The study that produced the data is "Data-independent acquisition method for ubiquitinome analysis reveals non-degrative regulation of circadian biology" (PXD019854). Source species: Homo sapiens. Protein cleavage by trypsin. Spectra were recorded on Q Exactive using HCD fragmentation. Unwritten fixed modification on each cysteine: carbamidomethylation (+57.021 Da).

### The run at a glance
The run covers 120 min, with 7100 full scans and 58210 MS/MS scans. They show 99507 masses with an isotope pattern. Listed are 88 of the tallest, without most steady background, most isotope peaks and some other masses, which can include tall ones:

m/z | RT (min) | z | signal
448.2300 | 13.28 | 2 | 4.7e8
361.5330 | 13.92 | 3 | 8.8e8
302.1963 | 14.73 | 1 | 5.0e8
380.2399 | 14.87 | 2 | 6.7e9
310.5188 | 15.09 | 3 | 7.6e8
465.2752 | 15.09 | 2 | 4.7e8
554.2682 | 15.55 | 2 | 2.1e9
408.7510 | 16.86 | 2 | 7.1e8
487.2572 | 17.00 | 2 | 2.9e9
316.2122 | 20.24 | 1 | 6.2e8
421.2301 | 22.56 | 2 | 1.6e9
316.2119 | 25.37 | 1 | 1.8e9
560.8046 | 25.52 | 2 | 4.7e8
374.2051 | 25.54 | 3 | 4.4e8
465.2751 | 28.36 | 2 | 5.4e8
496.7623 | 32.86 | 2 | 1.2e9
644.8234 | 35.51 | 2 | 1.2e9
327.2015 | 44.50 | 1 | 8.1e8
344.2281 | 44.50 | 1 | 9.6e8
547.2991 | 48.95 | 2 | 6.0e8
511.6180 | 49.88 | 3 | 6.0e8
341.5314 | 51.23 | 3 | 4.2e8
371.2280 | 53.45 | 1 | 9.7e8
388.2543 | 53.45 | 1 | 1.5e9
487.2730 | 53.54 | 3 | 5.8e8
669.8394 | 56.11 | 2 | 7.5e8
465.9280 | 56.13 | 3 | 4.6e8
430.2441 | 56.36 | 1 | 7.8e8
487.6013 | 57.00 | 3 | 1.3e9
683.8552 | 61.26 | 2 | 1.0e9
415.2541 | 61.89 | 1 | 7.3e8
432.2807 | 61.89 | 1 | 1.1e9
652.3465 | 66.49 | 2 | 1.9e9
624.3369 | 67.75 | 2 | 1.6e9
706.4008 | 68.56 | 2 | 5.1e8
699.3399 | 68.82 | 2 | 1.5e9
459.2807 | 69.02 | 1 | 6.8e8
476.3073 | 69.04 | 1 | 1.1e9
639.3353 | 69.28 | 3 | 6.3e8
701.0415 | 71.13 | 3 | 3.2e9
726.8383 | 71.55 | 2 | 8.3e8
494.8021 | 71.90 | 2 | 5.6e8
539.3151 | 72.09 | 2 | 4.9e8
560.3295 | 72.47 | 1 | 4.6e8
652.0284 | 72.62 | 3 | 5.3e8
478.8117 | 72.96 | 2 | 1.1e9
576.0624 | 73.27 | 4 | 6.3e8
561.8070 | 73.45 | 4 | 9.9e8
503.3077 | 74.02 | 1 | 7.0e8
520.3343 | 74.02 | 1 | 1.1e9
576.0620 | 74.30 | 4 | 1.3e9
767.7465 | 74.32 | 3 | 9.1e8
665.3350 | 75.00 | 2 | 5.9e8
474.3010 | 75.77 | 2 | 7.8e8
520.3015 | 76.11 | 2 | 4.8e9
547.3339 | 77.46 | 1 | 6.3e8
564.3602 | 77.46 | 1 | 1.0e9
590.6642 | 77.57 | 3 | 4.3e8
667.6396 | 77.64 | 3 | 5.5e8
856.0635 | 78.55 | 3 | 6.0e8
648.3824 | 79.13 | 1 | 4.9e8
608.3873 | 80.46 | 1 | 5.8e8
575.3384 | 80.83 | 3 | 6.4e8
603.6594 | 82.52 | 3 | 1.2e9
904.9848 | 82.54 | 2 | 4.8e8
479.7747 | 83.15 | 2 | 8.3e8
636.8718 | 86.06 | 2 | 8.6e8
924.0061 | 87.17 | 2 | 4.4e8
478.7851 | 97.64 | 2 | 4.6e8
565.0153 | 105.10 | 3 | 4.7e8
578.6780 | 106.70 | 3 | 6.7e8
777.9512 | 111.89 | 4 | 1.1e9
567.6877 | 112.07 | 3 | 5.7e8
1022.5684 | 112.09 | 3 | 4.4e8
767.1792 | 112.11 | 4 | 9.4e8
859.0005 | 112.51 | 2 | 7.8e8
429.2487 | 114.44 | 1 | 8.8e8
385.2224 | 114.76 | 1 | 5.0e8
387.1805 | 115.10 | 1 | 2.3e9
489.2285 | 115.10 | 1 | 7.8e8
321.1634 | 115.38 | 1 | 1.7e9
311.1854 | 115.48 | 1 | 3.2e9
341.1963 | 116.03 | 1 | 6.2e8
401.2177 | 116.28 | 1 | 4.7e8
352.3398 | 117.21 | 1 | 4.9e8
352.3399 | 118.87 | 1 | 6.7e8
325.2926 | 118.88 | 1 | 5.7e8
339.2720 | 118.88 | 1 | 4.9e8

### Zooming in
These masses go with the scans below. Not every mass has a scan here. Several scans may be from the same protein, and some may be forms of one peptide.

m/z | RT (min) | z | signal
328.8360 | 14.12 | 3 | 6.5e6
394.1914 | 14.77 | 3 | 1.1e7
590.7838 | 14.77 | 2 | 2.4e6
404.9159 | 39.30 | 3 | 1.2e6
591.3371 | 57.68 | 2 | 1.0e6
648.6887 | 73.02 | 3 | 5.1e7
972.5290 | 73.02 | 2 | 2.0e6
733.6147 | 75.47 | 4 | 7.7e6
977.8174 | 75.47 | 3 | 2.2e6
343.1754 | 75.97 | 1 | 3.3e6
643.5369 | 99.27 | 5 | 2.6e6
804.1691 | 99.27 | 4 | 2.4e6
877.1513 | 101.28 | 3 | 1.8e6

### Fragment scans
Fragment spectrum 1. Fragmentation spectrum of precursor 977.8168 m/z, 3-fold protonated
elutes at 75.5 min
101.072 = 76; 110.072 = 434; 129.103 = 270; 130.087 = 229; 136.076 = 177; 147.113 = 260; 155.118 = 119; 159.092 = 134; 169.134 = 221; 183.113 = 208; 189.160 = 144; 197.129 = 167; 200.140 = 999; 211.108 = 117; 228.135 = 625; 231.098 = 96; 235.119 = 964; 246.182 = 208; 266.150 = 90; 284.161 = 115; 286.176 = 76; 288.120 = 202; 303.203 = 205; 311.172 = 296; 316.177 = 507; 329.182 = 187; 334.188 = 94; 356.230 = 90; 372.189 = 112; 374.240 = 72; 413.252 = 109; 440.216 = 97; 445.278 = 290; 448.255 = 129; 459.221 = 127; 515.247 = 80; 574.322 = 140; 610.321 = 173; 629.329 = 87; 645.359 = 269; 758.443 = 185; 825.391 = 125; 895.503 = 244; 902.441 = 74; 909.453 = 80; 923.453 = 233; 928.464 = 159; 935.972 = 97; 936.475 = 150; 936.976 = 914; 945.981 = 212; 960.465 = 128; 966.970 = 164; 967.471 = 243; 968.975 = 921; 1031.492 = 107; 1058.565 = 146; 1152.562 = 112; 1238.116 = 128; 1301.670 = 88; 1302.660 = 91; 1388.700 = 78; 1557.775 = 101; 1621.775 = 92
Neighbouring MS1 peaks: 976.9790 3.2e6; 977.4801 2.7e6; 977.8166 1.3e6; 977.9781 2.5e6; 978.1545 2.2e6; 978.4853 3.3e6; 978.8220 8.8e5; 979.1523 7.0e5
Sequence: NLTEGLK[+114.0429]ESPVCTSGWYHLAEAQVK
P(correct): 99%
Other contenders: none
From: Superkiller complex protein 3 (SKIC3, Q6PGP7)
Annotated peaks: Q immonium = 101.072, H immonium = 110.072, y1-18 = 129.103, y1-17 = 130.087, Y immonium = 136.076, y1 = 147.113, W immonium = 159.092, internal-PV-28 = 169.134, internal-PV = 197.129, a2 = 200.140, b2-17 = 211.108, b2 = 228.135, internal-TE = 231.098, y2 = 246.182, internal-SPV-18 = 266.150, internal-SPV = 284.161, internal-TEG = 288.120, b3-18 = 311.172, b3 = 329.182, y3-18 = 356.230, internal-K[+114.0429]E = 372.189, y3 = 374.240, internal-GLK[+114.0429] = 413.252, b4-18 = 440.216, y4 = 445.278, y8^2 = 448.255, internal-K[+114.0429]ES = 459.221, b5 = 515.247, y5 = 574.322, b6-18 = 610.321, y6 = 645.359, y7 = 758.443, y14^2 = 825.391, y8 = 895.503, y16^2 = 923.453, y17^2 = 966.970, y17^2 iso1 = 967.471, y18^2 = 1031.492, y9 = 1058.565, y19^2 = 1152.562, y11 = 1301.670, y12 = 1388.700

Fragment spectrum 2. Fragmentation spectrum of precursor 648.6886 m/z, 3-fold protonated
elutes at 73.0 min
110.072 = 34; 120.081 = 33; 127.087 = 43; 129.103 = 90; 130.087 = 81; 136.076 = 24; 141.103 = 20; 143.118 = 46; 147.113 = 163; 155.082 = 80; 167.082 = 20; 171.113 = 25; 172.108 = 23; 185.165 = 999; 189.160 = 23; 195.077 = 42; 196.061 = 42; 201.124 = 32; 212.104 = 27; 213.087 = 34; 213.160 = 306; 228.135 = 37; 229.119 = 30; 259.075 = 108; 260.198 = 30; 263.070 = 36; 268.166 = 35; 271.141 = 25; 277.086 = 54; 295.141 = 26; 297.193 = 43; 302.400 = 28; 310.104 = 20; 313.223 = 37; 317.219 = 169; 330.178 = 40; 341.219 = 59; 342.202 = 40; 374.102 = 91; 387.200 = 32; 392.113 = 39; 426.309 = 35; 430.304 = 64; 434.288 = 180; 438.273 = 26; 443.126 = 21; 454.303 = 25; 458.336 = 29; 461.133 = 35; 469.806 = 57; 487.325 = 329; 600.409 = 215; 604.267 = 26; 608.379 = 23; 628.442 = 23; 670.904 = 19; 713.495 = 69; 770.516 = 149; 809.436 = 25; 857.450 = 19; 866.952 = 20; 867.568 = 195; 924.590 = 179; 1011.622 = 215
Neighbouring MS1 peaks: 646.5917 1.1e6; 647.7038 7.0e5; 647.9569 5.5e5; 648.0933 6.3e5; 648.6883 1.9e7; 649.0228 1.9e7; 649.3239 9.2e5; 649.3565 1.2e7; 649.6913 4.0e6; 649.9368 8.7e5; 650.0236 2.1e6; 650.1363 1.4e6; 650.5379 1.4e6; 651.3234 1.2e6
Sequence: LVEM[+15.9949]DSK[+114.0429]SGPGLIGLGIK
P(correct): 99%
Other contenders: none
From: Superkiller complex protein 3 (SKIC3, Q6PGP7)
Annotated peaks: internal-GP-28 = 127.087, y1-18 = 129.103, y1-17 = 130.087, internal-GL-28 = 143.118, y1 = 147.113, internal-GP = 155.082, internal-GL = 171.113, a2 = 185.165, internal-VE-28 = 201.124, internal-GPG = 212.104, b2 = 213.160, internal-GLG = 228.135, internal-VE = 229.119, internal-EM[+15.9949]-18 = 259.075, y2 = 260.198, internal-M[+15.9949]D = 263.070, internal-PGL = 268.166, internal-EM[+15.9949] = 277.086, y3 = 317.219, internal-SK[+114.0429] = 330.178, internal-GLIG = 341.219, b3 = 342.202, internal-EM[+15.9949]D-18 = 374.102, internal-K[+114.0429]SG = 387.200, internal-EM[+15.9949]D = 392.113, y4 = 430.304, y9^2 = 434.288, internal-PGLIG = 438.273, y5 = 487.325, y6 = 600.409, b5 = 604.267, y13^2 = 670.904, y7 = 713.495, y8 = 770.516, y16-18^2 = 857.450, y9 = 867.568, y10 = 924.590, y11 = 1011.622

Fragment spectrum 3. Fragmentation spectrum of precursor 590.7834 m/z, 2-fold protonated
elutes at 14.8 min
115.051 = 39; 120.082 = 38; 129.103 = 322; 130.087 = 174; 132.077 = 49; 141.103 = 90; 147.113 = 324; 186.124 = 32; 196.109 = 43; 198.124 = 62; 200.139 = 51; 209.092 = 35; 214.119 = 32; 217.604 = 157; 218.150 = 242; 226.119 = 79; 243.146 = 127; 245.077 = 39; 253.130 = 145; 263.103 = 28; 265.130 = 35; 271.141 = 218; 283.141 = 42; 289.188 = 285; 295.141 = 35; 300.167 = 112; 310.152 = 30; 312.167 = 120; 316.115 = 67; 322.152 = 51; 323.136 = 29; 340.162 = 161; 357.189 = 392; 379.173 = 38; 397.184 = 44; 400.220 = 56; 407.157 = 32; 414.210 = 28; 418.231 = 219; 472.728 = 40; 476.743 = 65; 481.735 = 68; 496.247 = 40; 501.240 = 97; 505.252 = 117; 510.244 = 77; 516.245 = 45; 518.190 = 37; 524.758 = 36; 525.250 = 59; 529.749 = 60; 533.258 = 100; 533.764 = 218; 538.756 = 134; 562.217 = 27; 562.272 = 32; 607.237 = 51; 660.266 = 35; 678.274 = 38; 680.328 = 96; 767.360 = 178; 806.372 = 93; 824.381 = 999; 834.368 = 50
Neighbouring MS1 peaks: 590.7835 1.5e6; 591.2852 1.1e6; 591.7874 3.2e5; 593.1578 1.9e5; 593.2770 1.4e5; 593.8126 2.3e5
Sequence: NK[+114.0429]GSFDEAAK
P(correct): 99%
Other contenders: none
From: Superkiller complex protein 3 (SKIC3, Q6PGP7)
Annotated peaks: F immonium = 120.082, y1-18 = 129.103, y1-17 = 130.087, y1 = 147.113, y2-18 = 200.139, y2 = 218.150, internal-DE = 245.077, internal-FD = 263.103, y3 = 289.188, internal-K[+114.0429]G = 300.167, internal-DEA = 316.115, b2-17 = 340.162, b2 = 357.189, b3-17 = 397.184, y4-18 = 400.220, internal-GSFD = 407.157, b3 = 414.210, y4 = 418.231, b4 = 501.240, y9-18^2 = 524.758, y9-17^2 = 525.250, y5 = 533.258, y9^2 = 533.764, y6 = 680.328, y7 = 767.360, y8-18 = 806.372, y8 = 824.381

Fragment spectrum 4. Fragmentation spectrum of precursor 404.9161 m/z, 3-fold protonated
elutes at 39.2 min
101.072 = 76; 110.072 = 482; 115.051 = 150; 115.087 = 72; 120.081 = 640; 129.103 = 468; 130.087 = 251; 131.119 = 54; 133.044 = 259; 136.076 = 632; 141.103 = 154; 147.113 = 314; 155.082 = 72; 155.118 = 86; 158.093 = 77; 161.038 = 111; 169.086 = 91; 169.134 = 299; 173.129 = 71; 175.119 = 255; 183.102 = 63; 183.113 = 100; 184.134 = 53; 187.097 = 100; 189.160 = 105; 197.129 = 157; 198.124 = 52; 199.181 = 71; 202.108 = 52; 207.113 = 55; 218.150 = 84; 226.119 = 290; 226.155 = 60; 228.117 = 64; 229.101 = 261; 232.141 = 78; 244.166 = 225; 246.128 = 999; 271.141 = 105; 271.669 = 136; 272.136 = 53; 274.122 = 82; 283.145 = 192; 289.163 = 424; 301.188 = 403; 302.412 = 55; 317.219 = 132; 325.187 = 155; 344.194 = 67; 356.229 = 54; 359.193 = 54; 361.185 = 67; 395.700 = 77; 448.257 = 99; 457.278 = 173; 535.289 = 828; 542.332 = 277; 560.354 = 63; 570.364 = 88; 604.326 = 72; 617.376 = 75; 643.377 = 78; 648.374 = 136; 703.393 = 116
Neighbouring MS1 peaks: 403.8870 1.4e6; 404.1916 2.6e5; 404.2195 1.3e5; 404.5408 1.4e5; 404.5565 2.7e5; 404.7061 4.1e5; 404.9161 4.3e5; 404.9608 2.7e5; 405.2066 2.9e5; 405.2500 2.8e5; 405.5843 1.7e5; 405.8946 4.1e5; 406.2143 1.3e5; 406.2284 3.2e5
Sequence: TK[+114.0429]LITPQVAK
P(correct): 90%
Other contenders: none
From: Protein PAT1 homolog 1 (PATL1, Q86TB9)
Annotated peaks: Q immonium = 101.072, y1-18 = 129.103, y1-17 = 130.087, y1 = 147.113, y2 = 218.150, y5^2 = 271.669, y3 = 317.219, b2 = 344.194, b3 = 457.278, y5 = 542.332, b4 = 570.364, y6 = 643.377

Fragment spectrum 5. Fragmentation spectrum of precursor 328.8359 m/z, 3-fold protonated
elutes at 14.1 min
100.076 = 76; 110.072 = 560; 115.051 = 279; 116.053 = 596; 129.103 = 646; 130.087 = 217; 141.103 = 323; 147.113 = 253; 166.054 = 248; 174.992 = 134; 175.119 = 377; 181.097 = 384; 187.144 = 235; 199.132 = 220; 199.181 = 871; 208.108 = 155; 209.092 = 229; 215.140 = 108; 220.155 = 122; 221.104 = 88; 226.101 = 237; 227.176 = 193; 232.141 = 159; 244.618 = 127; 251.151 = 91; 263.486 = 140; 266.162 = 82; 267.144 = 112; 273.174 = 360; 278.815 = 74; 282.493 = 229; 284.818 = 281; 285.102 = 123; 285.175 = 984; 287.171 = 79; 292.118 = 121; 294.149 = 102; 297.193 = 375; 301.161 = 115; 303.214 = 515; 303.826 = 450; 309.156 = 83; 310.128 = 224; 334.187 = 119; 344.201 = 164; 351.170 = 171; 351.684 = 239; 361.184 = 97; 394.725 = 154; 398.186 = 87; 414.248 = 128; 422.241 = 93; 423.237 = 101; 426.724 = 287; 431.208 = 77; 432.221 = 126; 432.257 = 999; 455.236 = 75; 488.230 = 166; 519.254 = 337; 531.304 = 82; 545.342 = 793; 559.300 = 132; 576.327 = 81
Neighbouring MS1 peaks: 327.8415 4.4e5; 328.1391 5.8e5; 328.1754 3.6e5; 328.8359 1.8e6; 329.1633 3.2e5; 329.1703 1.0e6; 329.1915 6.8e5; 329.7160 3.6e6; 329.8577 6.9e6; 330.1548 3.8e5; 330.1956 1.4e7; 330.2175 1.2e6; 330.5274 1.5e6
Sequence: none found

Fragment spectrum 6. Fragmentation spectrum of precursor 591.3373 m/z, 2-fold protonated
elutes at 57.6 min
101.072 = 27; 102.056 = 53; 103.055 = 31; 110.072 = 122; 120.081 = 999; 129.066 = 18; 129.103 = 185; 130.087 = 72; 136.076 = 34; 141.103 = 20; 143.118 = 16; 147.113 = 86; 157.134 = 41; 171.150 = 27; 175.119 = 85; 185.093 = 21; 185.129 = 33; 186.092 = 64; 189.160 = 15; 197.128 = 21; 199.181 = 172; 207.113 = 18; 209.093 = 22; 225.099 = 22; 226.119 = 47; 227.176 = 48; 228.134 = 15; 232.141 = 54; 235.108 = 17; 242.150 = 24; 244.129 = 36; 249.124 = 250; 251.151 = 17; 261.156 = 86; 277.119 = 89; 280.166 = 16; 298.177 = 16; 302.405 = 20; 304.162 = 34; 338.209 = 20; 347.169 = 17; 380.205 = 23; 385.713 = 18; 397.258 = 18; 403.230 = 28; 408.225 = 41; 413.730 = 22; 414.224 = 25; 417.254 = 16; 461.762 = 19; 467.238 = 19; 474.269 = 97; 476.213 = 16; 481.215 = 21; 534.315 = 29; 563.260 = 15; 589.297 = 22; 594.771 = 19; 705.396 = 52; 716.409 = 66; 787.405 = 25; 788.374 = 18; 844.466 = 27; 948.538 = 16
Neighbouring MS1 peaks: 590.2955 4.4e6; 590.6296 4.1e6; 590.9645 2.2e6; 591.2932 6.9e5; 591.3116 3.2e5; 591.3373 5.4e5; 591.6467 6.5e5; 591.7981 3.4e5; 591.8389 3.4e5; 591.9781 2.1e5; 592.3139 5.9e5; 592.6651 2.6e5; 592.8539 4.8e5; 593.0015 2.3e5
Sequence: [-17.0265]-QLLQK[+114.0429]AVER
P(correct): 90%
Other contenders: none
From: Dual specificity protein kinase TTK (TTK, P33981)
Annotated peaks: Q immonium = 101.072, E immonium = 102.056, y1 = 175.119, a2 = 197.128, b2-18 = 207.113, y2 = 304.162, b3 = 338.209, y3 = 403.230, y6-18^2 = 413.730, y6-17^2 = 414.224, y4 = 474.269, y5 = 716.409, y6 = 844.466

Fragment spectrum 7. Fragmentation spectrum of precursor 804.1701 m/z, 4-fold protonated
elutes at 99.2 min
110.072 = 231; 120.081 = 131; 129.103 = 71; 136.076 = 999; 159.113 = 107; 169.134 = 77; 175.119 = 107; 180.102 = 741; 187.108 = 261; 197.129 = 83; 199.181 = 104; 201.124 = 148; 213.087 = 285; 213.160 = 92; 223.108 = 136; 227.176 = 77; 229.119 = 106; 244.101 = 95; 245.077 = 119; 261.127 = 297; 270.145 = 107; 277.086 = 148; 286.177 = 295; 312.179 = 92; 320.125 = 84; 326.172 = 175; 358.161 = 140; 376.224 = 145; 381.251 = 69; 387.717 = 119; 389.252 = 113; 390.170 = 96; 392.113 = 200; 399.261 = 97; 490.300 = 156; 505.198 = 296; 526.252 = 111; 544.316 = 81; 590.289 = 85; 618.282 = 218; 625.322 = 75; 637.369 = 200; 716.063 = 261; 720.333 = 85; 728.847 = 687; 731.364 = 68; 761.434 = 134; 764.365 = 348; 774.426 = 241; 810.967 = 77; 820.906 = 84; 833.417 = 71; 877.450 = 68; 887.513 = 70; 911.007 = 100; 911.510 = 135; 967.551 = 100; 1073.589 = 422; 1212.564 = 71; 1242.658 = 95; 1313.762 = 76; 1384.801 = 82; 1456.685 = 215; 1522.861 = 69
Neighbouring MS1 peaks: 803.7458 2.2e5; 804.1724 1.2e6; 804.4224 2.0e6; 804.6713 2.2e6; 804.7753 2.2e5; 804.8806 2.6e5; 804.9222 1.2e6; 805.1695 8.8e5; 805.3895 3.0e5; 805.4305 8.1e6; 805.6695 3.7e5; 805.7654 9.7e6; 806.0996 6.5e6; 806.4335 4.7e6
Sequence: IM[+15.9949]EDLLSSYPDLAEVHALEALIHFTK[+114.0429]K
P(correct): 98%
Other contenders: none
From: Superkiller complex protein 3 (SKIC3, Q6PGP7)
Annotated peaks: H immonium = 110.072, F immonium = 120.081, y1-18 = 129.103, Y immonium = 136.076, b2-64 = 197.129, internal-LL-28 = 199.181, internal-LS = 201.124, internal-PD = 213.087, internal-LL = 227.176, internal-DL = 229.119, internal-ED = 245.077, b2 = 261.127, internal-M[+15.9949]E = 277.086, b3-64 = 326.172, internal-EDL = 358.161, y5^2 = 387.717, y2 = 389.252, b3 = 390.170, internal-M[+15.9949]ED = 392.113, y3 = 490.300, b4 = 505.198, internal-PDLAE = 526.252, a5 = 590.289, b5 = 618.282, internal-PDLAEV = 625.322, y4 = 637.369, y18^3 = 716.063, b6 = 731.364, y12^2 = 761.434, y5 = 774.426, y13^2 = 810.967, y6 = 887.513, y15^2 = 911.007, y15^2 iso1 = 911.510, y16^2 = 967.551, y18^2 = 1073.589, y10 = 1313.762, y11 = 1384.801

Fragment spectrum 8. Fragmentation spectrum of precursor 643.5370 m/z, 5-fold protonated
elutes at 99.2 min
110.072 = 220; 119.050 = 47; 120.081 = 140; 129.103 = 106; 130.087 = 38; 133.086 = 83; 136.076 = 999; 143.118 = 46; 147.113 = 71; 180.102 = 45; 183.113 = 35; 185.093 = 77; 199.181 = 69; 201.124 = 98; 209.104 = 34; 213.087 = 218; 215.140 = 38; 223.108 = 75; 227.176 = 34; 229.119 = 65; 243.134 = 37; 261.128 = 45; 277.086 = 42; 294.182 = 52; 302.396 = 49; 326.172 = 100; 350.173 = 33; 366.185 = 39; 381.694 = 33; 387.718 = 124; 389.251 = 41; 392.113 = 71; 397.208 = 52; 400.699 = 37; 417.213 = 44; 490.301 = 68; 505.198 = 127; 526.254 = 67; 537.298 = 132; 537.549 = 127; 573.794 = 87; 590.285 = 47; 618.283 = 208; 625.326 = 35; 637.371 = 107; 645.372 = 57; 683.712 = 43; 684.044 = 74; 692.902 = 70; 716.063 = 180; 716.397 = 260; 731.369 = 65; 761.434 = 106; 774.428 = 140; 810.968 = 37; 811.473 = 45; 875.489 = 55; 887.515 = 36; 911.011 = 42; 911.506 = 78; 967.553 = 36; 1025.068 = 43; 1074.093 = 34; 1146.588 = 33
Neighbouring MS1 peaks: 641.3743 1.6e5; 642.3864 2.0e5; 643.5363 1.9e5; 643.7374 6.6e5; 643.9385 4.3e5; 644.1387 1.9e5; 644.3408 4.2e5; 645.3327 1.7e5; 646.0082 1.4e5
The same neutral mass as scan 7, in a different charge state and at about the same time. Shared peaks include scan 7's y5, y5^2, y6, y12^2, y13^2, y15^2, y16^2 and y18^3.
Sequence: IM[+15.9949]EDLLSSYPDLAEVHALEALIHFTK[+114.0429]K
P(correct): 99%
Other contenders: none
From: Superkiller complex protein 3 (SKIC3, Q6PGP7)
Annotated peaks: H immonium = 110.072, F immonium = 120.081, y1-18 = 129.103, y1-17 = 130.087, Y immonium = 136.076, y1 = 147.113, internal-LS-18 = 183.113, internal-PD-28 = 185.093, internal-LL-28 = 199.181, internal-LS = 201.124, internal-HA = 209.104, internal-PD = 213.087, internal-LE-28 = 215.140, internal-LL = 227.176, internal-DL = 229.119, internal-LE = 243.134, b2 = 261.128, internal-M[+15.9949]E = 277.086, b3-64 = 326.172, y5^2 = 387.718, y2 = 389.251, internal-M[+15.9949]ED = 392.113, internal-PDLA = 397.208, y3 = 490.301, b4 = 505.198, internal-PDLAE = 526.254, a5 = 590.285, b5 = 618.283, internal-PDLAEV = 625.326, y4 = 637.371, y16^3 = 645.372, y17^3 = 683.712, y17^3 iso1 = 684.044, y11^2 = 692.902, y18^3 = 716.063, y18^3 iso1 = 716.397, b6 = 731.369, y12^2 = 761.434, y5 = 774.428, y13^2 = 810.968, y13^2 iso1 = 811.473, y14^2 = 875.489, y6 = 887.515, y15^2 = 911.011, y15^2 iso1 = 911.506, y16^2 = 967.553, y17^2 = 1025.068

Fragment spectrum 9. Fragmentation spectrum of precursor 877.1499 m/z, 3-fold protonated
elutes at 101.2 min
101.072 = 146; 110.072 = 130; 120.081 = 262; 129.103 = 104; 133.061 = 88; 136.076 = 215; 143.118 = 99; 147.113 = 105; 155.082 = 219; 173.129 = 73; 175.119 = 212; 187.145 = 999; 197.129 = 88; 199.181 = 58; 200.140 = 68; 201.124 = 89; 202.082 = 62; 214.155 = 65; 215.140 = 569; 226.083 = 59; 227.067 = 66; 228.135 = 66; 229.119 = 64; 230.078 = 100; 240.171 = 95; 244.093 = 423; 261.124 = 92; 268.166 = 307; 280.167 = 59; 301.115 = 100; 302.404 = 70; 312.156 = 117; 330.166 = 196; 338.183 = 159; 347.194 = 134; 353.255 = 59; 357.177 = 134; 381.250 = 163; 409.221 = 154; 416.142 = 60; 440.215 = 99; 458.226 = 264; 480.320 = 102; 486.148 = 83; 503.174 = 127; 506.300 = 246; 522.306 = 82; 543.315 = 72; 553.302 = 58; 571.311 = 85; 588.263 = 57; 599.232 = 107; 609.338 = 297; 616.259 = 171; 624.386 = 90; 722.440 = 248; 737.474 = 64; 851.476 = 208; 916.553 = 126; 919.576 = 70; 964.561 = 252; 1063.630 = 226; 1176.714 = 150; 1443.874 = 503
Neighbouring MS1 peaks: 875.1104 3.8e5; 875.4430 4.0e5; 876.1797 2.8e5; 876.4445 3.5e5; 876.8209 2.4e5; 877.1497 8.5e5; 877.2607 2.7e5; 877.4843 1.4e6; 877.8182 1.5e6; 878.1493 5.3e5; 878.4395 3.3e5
Sequence: TLDQISDADNIPGLLVLK[+114.0429]SLAYR
P(correct): 99%
Other contenders: none
From: Superkiller complex protein 3 (SKIC3, Q6PGP7)
Annotated peaks: Q immonium = 101.072, Y immonium = 136.076, internal-PG = 155.082, internal-IS-28 = 173.129, y1 = 175.119, a2 = 187.145, b2-18 = 197.129, internal-NI-28 = 200.140, internal-IS = 201.124, internal-DN-28 = 202.082, b2 = 215.140, internal-NI = 228.135, internal-LD = 229.119, internal-DN = 230.078, internal-DQ = 244.093, internal-IPG = 268.166, internal-ADN = 301.115, b3-18 = 312.156, b3 = 330.166, y2 = 338.183, internal-LDQ = 357.177, internal-IPGL = 381.250, y3 = 409.221, internal-DADN = 416.142, b4-18 = 440.215, b4 = 458.226, internal-PGLLV = 480.320, y4 = 522.306, a5 = 543.315, b5-18 = 553.302, b5 = 571.311, y5 = 609.338, y12^2 = 722.440, y6 = 851.476, y7 = 964.561, y8 = 1063.630, y9 = 1176.714, y12 = 1443.874

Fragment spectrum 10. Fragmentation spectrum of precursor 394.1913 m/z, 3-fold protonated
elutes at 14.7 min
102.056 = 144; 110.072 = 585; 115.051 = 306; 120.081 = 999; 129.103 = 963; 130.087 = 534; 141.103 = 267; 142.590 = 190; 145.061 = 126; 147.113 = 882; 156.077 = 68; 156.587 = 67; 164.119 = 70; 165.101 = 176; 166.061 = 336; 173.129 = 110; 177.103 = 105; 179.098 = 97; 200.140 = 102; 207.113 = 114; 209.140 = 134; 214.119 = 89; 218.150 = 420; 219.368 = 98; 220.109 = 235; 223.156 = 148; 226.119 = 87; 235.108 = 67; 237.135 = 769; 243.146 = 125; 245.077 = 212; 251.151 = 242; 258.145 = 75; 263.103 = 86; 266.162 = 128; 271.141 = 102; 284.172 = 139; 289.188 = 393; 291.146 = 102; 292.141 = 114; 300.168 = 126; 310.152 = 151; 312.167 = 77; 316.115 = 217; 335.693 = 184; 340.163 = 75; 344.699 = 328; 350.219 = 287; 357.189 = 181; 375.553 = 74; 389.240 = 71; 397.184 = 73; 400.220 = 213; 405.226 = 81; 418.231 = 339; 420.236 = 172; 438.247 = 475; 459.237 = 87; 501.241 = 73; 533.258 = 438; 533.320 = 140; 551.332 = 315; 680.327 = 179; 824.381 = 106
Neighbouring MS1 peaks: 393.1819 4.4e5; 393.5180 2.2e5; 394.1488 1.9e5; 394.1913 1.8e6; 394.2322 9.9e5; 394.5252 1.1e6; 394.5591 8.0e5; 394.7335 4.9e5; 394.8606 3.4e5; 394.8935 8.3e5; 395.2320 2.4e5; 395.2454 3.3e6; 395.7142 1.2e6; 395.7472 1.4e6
The same neutral mass as scan 3, in a different charge state and at about the same time. The peaks in common include scan 3's b4, y1, y2, y3, y4, y5, y6 and y8.
Sequence: NK[+114.0429]GSFDEAAK
P(correct): 99%
Other contenders: none
From: Superkiller complex protein 3 (SKIC3, Q6PGP7)
Annotated peaks: E immonium = 102.056, F immonium = 120.081, y1-18 = 129.103, y1-17 = 130.087, y1 = 147.113, b2^2 = 179.098, y2-18 = 200.140, y2 = 218.150, y3 = 289.188, internal-DEA = 316.115, b2-17 = 340.163, b2 = 357.189, b3-17 = 397.184, y4-18 = 400.220, y4 = 418.231, b4 = 501.241, y5 = 533.258, y6 = 680.327, y8 = 824.381

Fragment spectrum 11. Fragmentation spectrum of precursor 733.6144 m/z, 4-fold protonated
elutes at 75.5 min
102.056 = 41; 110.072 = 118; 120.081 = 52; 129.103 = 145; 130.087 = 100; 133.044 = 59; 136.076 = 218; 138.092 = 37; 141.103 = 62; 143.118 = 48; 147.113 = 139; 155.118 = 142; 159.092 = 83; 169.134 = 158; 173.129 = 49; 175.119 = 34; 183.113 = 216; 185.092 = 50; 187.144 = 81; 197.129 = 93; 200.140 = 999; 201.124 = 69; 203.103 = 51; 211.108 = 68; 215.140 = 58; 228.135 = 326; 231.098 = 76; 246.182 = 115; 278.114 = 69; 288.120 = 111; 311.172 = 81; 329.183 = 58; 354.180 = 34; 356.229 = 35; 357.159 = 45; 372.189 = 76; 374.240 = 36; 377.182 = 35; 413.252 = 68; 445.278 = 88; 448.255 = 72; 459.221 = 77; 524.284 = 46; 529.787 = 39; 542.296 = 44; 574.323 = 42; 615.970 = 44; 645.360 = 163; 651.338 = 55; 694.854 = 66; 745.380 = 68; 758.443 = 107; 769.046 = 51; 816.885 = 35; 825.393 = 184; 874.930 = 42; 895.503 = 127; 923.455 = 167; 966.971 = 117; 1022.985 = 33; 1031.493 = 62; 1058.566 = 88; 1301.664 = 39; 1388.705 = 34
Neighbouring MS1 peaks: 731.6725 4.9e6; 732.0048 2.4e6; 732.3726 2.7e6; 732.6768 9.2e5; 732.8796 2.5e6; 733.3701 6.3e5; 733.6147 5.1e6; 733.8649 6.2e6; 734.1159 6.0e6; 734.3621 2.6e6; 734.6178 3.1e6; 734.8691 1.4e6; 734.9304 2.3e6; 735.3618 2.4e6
Same neutral mass as scan 1, at another charge and at about the same time. The peaks in common include that scan's y8^2, y9, y11, y12, y14^2, y16^2, y17^2 and y18^2.
Sequence: NLTEGLK[+114.0429]ESPVCTSGWYHLAEAQVK
P(correct): 99%
Other contenders: none
From: Superkiller complex protein 3 (SKIC3, Q6PGP7)
Annotated peaks: E immonium = 102.056, H immonium = 110.072, y1-18 = 129.103, y1-17 = 130.087, C(cam) immonium = 133.044, Y immonium = 136.076, y1 = 147.113, W immonium = 159.092, internal-PV-28 = 169.134, internal-SP = 185.092, internal-LT-28 = 187.144, internal-PV = 197.129, a2 = 200.140, internal-TE-28 = 203.103, b2-17 = 211.108, internal-LT = 215.140, b2 = 228.135, internal-TE = 231.098, y2 = 246.182, internal-TEG = 288.120, b3-18 = 311.172, b3 = 329.183, internal-K[+114.0429]E-18 = 354.180, y3-18 = 356.229, internal-PVC = 357.159, internal-K[+114.0429]E = 372.189, y3 = 374.240, internal-GLK[+114.0429] = 413.252, y4 = 445.278, y8^2 = 448.255, internal-K[+114.0429]ES = 459.221, y9^2 = 529.787, internal-EGLK[+114.0429] = 542.296, y5 = 574.323, y16^3 = 615.970, y6 = 645.360, y11^2 = 651.338, y12^2 = 694.854, y13^2 = 745.380, y7 = 758.443, y14-17^2 = 816.885, y14^2 = 825.393, y15^2 = 874.930, y8 = 895.503, y16^2 = 923.455, y17^2 = 966.971, y18-17^2 = 1022.985, y18^2 = 1031.493, y9 = 1058.566, y11 = 1301.664, y12 = 1388.705

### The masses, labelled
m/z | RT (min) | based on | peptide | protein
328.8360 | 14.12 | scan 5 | not assigned | -
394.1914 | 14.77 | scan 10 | NK[+114.0429]GSFDEAAK | SKIC3
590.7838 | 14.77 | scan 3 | NK[+114.0429]GSFDEAAK | SKIC3
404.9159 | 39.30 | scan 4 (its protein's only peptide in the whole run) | TK[+114.0429]LITPQVAK | PATL1 (rests on one peptide)
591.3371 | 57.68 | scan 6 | [-17.0265]-QLLQK[+114.0429]AVER | TTK
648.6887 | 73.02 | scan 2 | LVEM[+15.9949]DSK[+114.0429]SGPGLIGLGIK | SKIC3
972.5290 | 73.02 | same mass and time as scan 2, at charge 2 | LVEM[+15.9949]DSK[+114.0429]SGPGLIGLGIK | SKIC3
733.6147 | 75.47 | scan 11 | NLTEGLK[+114.0429]ESPVCTSGWYHLAEAQVK | SKIC3
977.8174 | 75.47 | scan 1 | NLTEGLK[+114.0429]ESPVCTSGWYHLAEAQVK | SKIC3
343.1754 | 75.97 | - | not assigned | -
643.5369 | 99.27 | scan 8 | IM[+15.9949]EDLLSSYPDLAEVHALEALIHFTK[+114.0429]K | SKIC3
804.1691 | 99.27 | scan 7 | IM[+15.9949]EDLLSSYPDLAEVHALEALIHFTK[+114.0429]K | SKIC3
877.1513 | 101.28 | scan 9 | TLDQISDADNIPGLLVLK[+114.0429]SLAYR | SKIC3

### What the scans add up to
- Scans 1, 2, 3, 7, 8, 9, 10 and 11: 5 peptides of Superkiller complex protein 3 (SKIC3, Q6PGP7). These scans cover residues 264-281, 294-318 and 375-434 of its 1564 residues.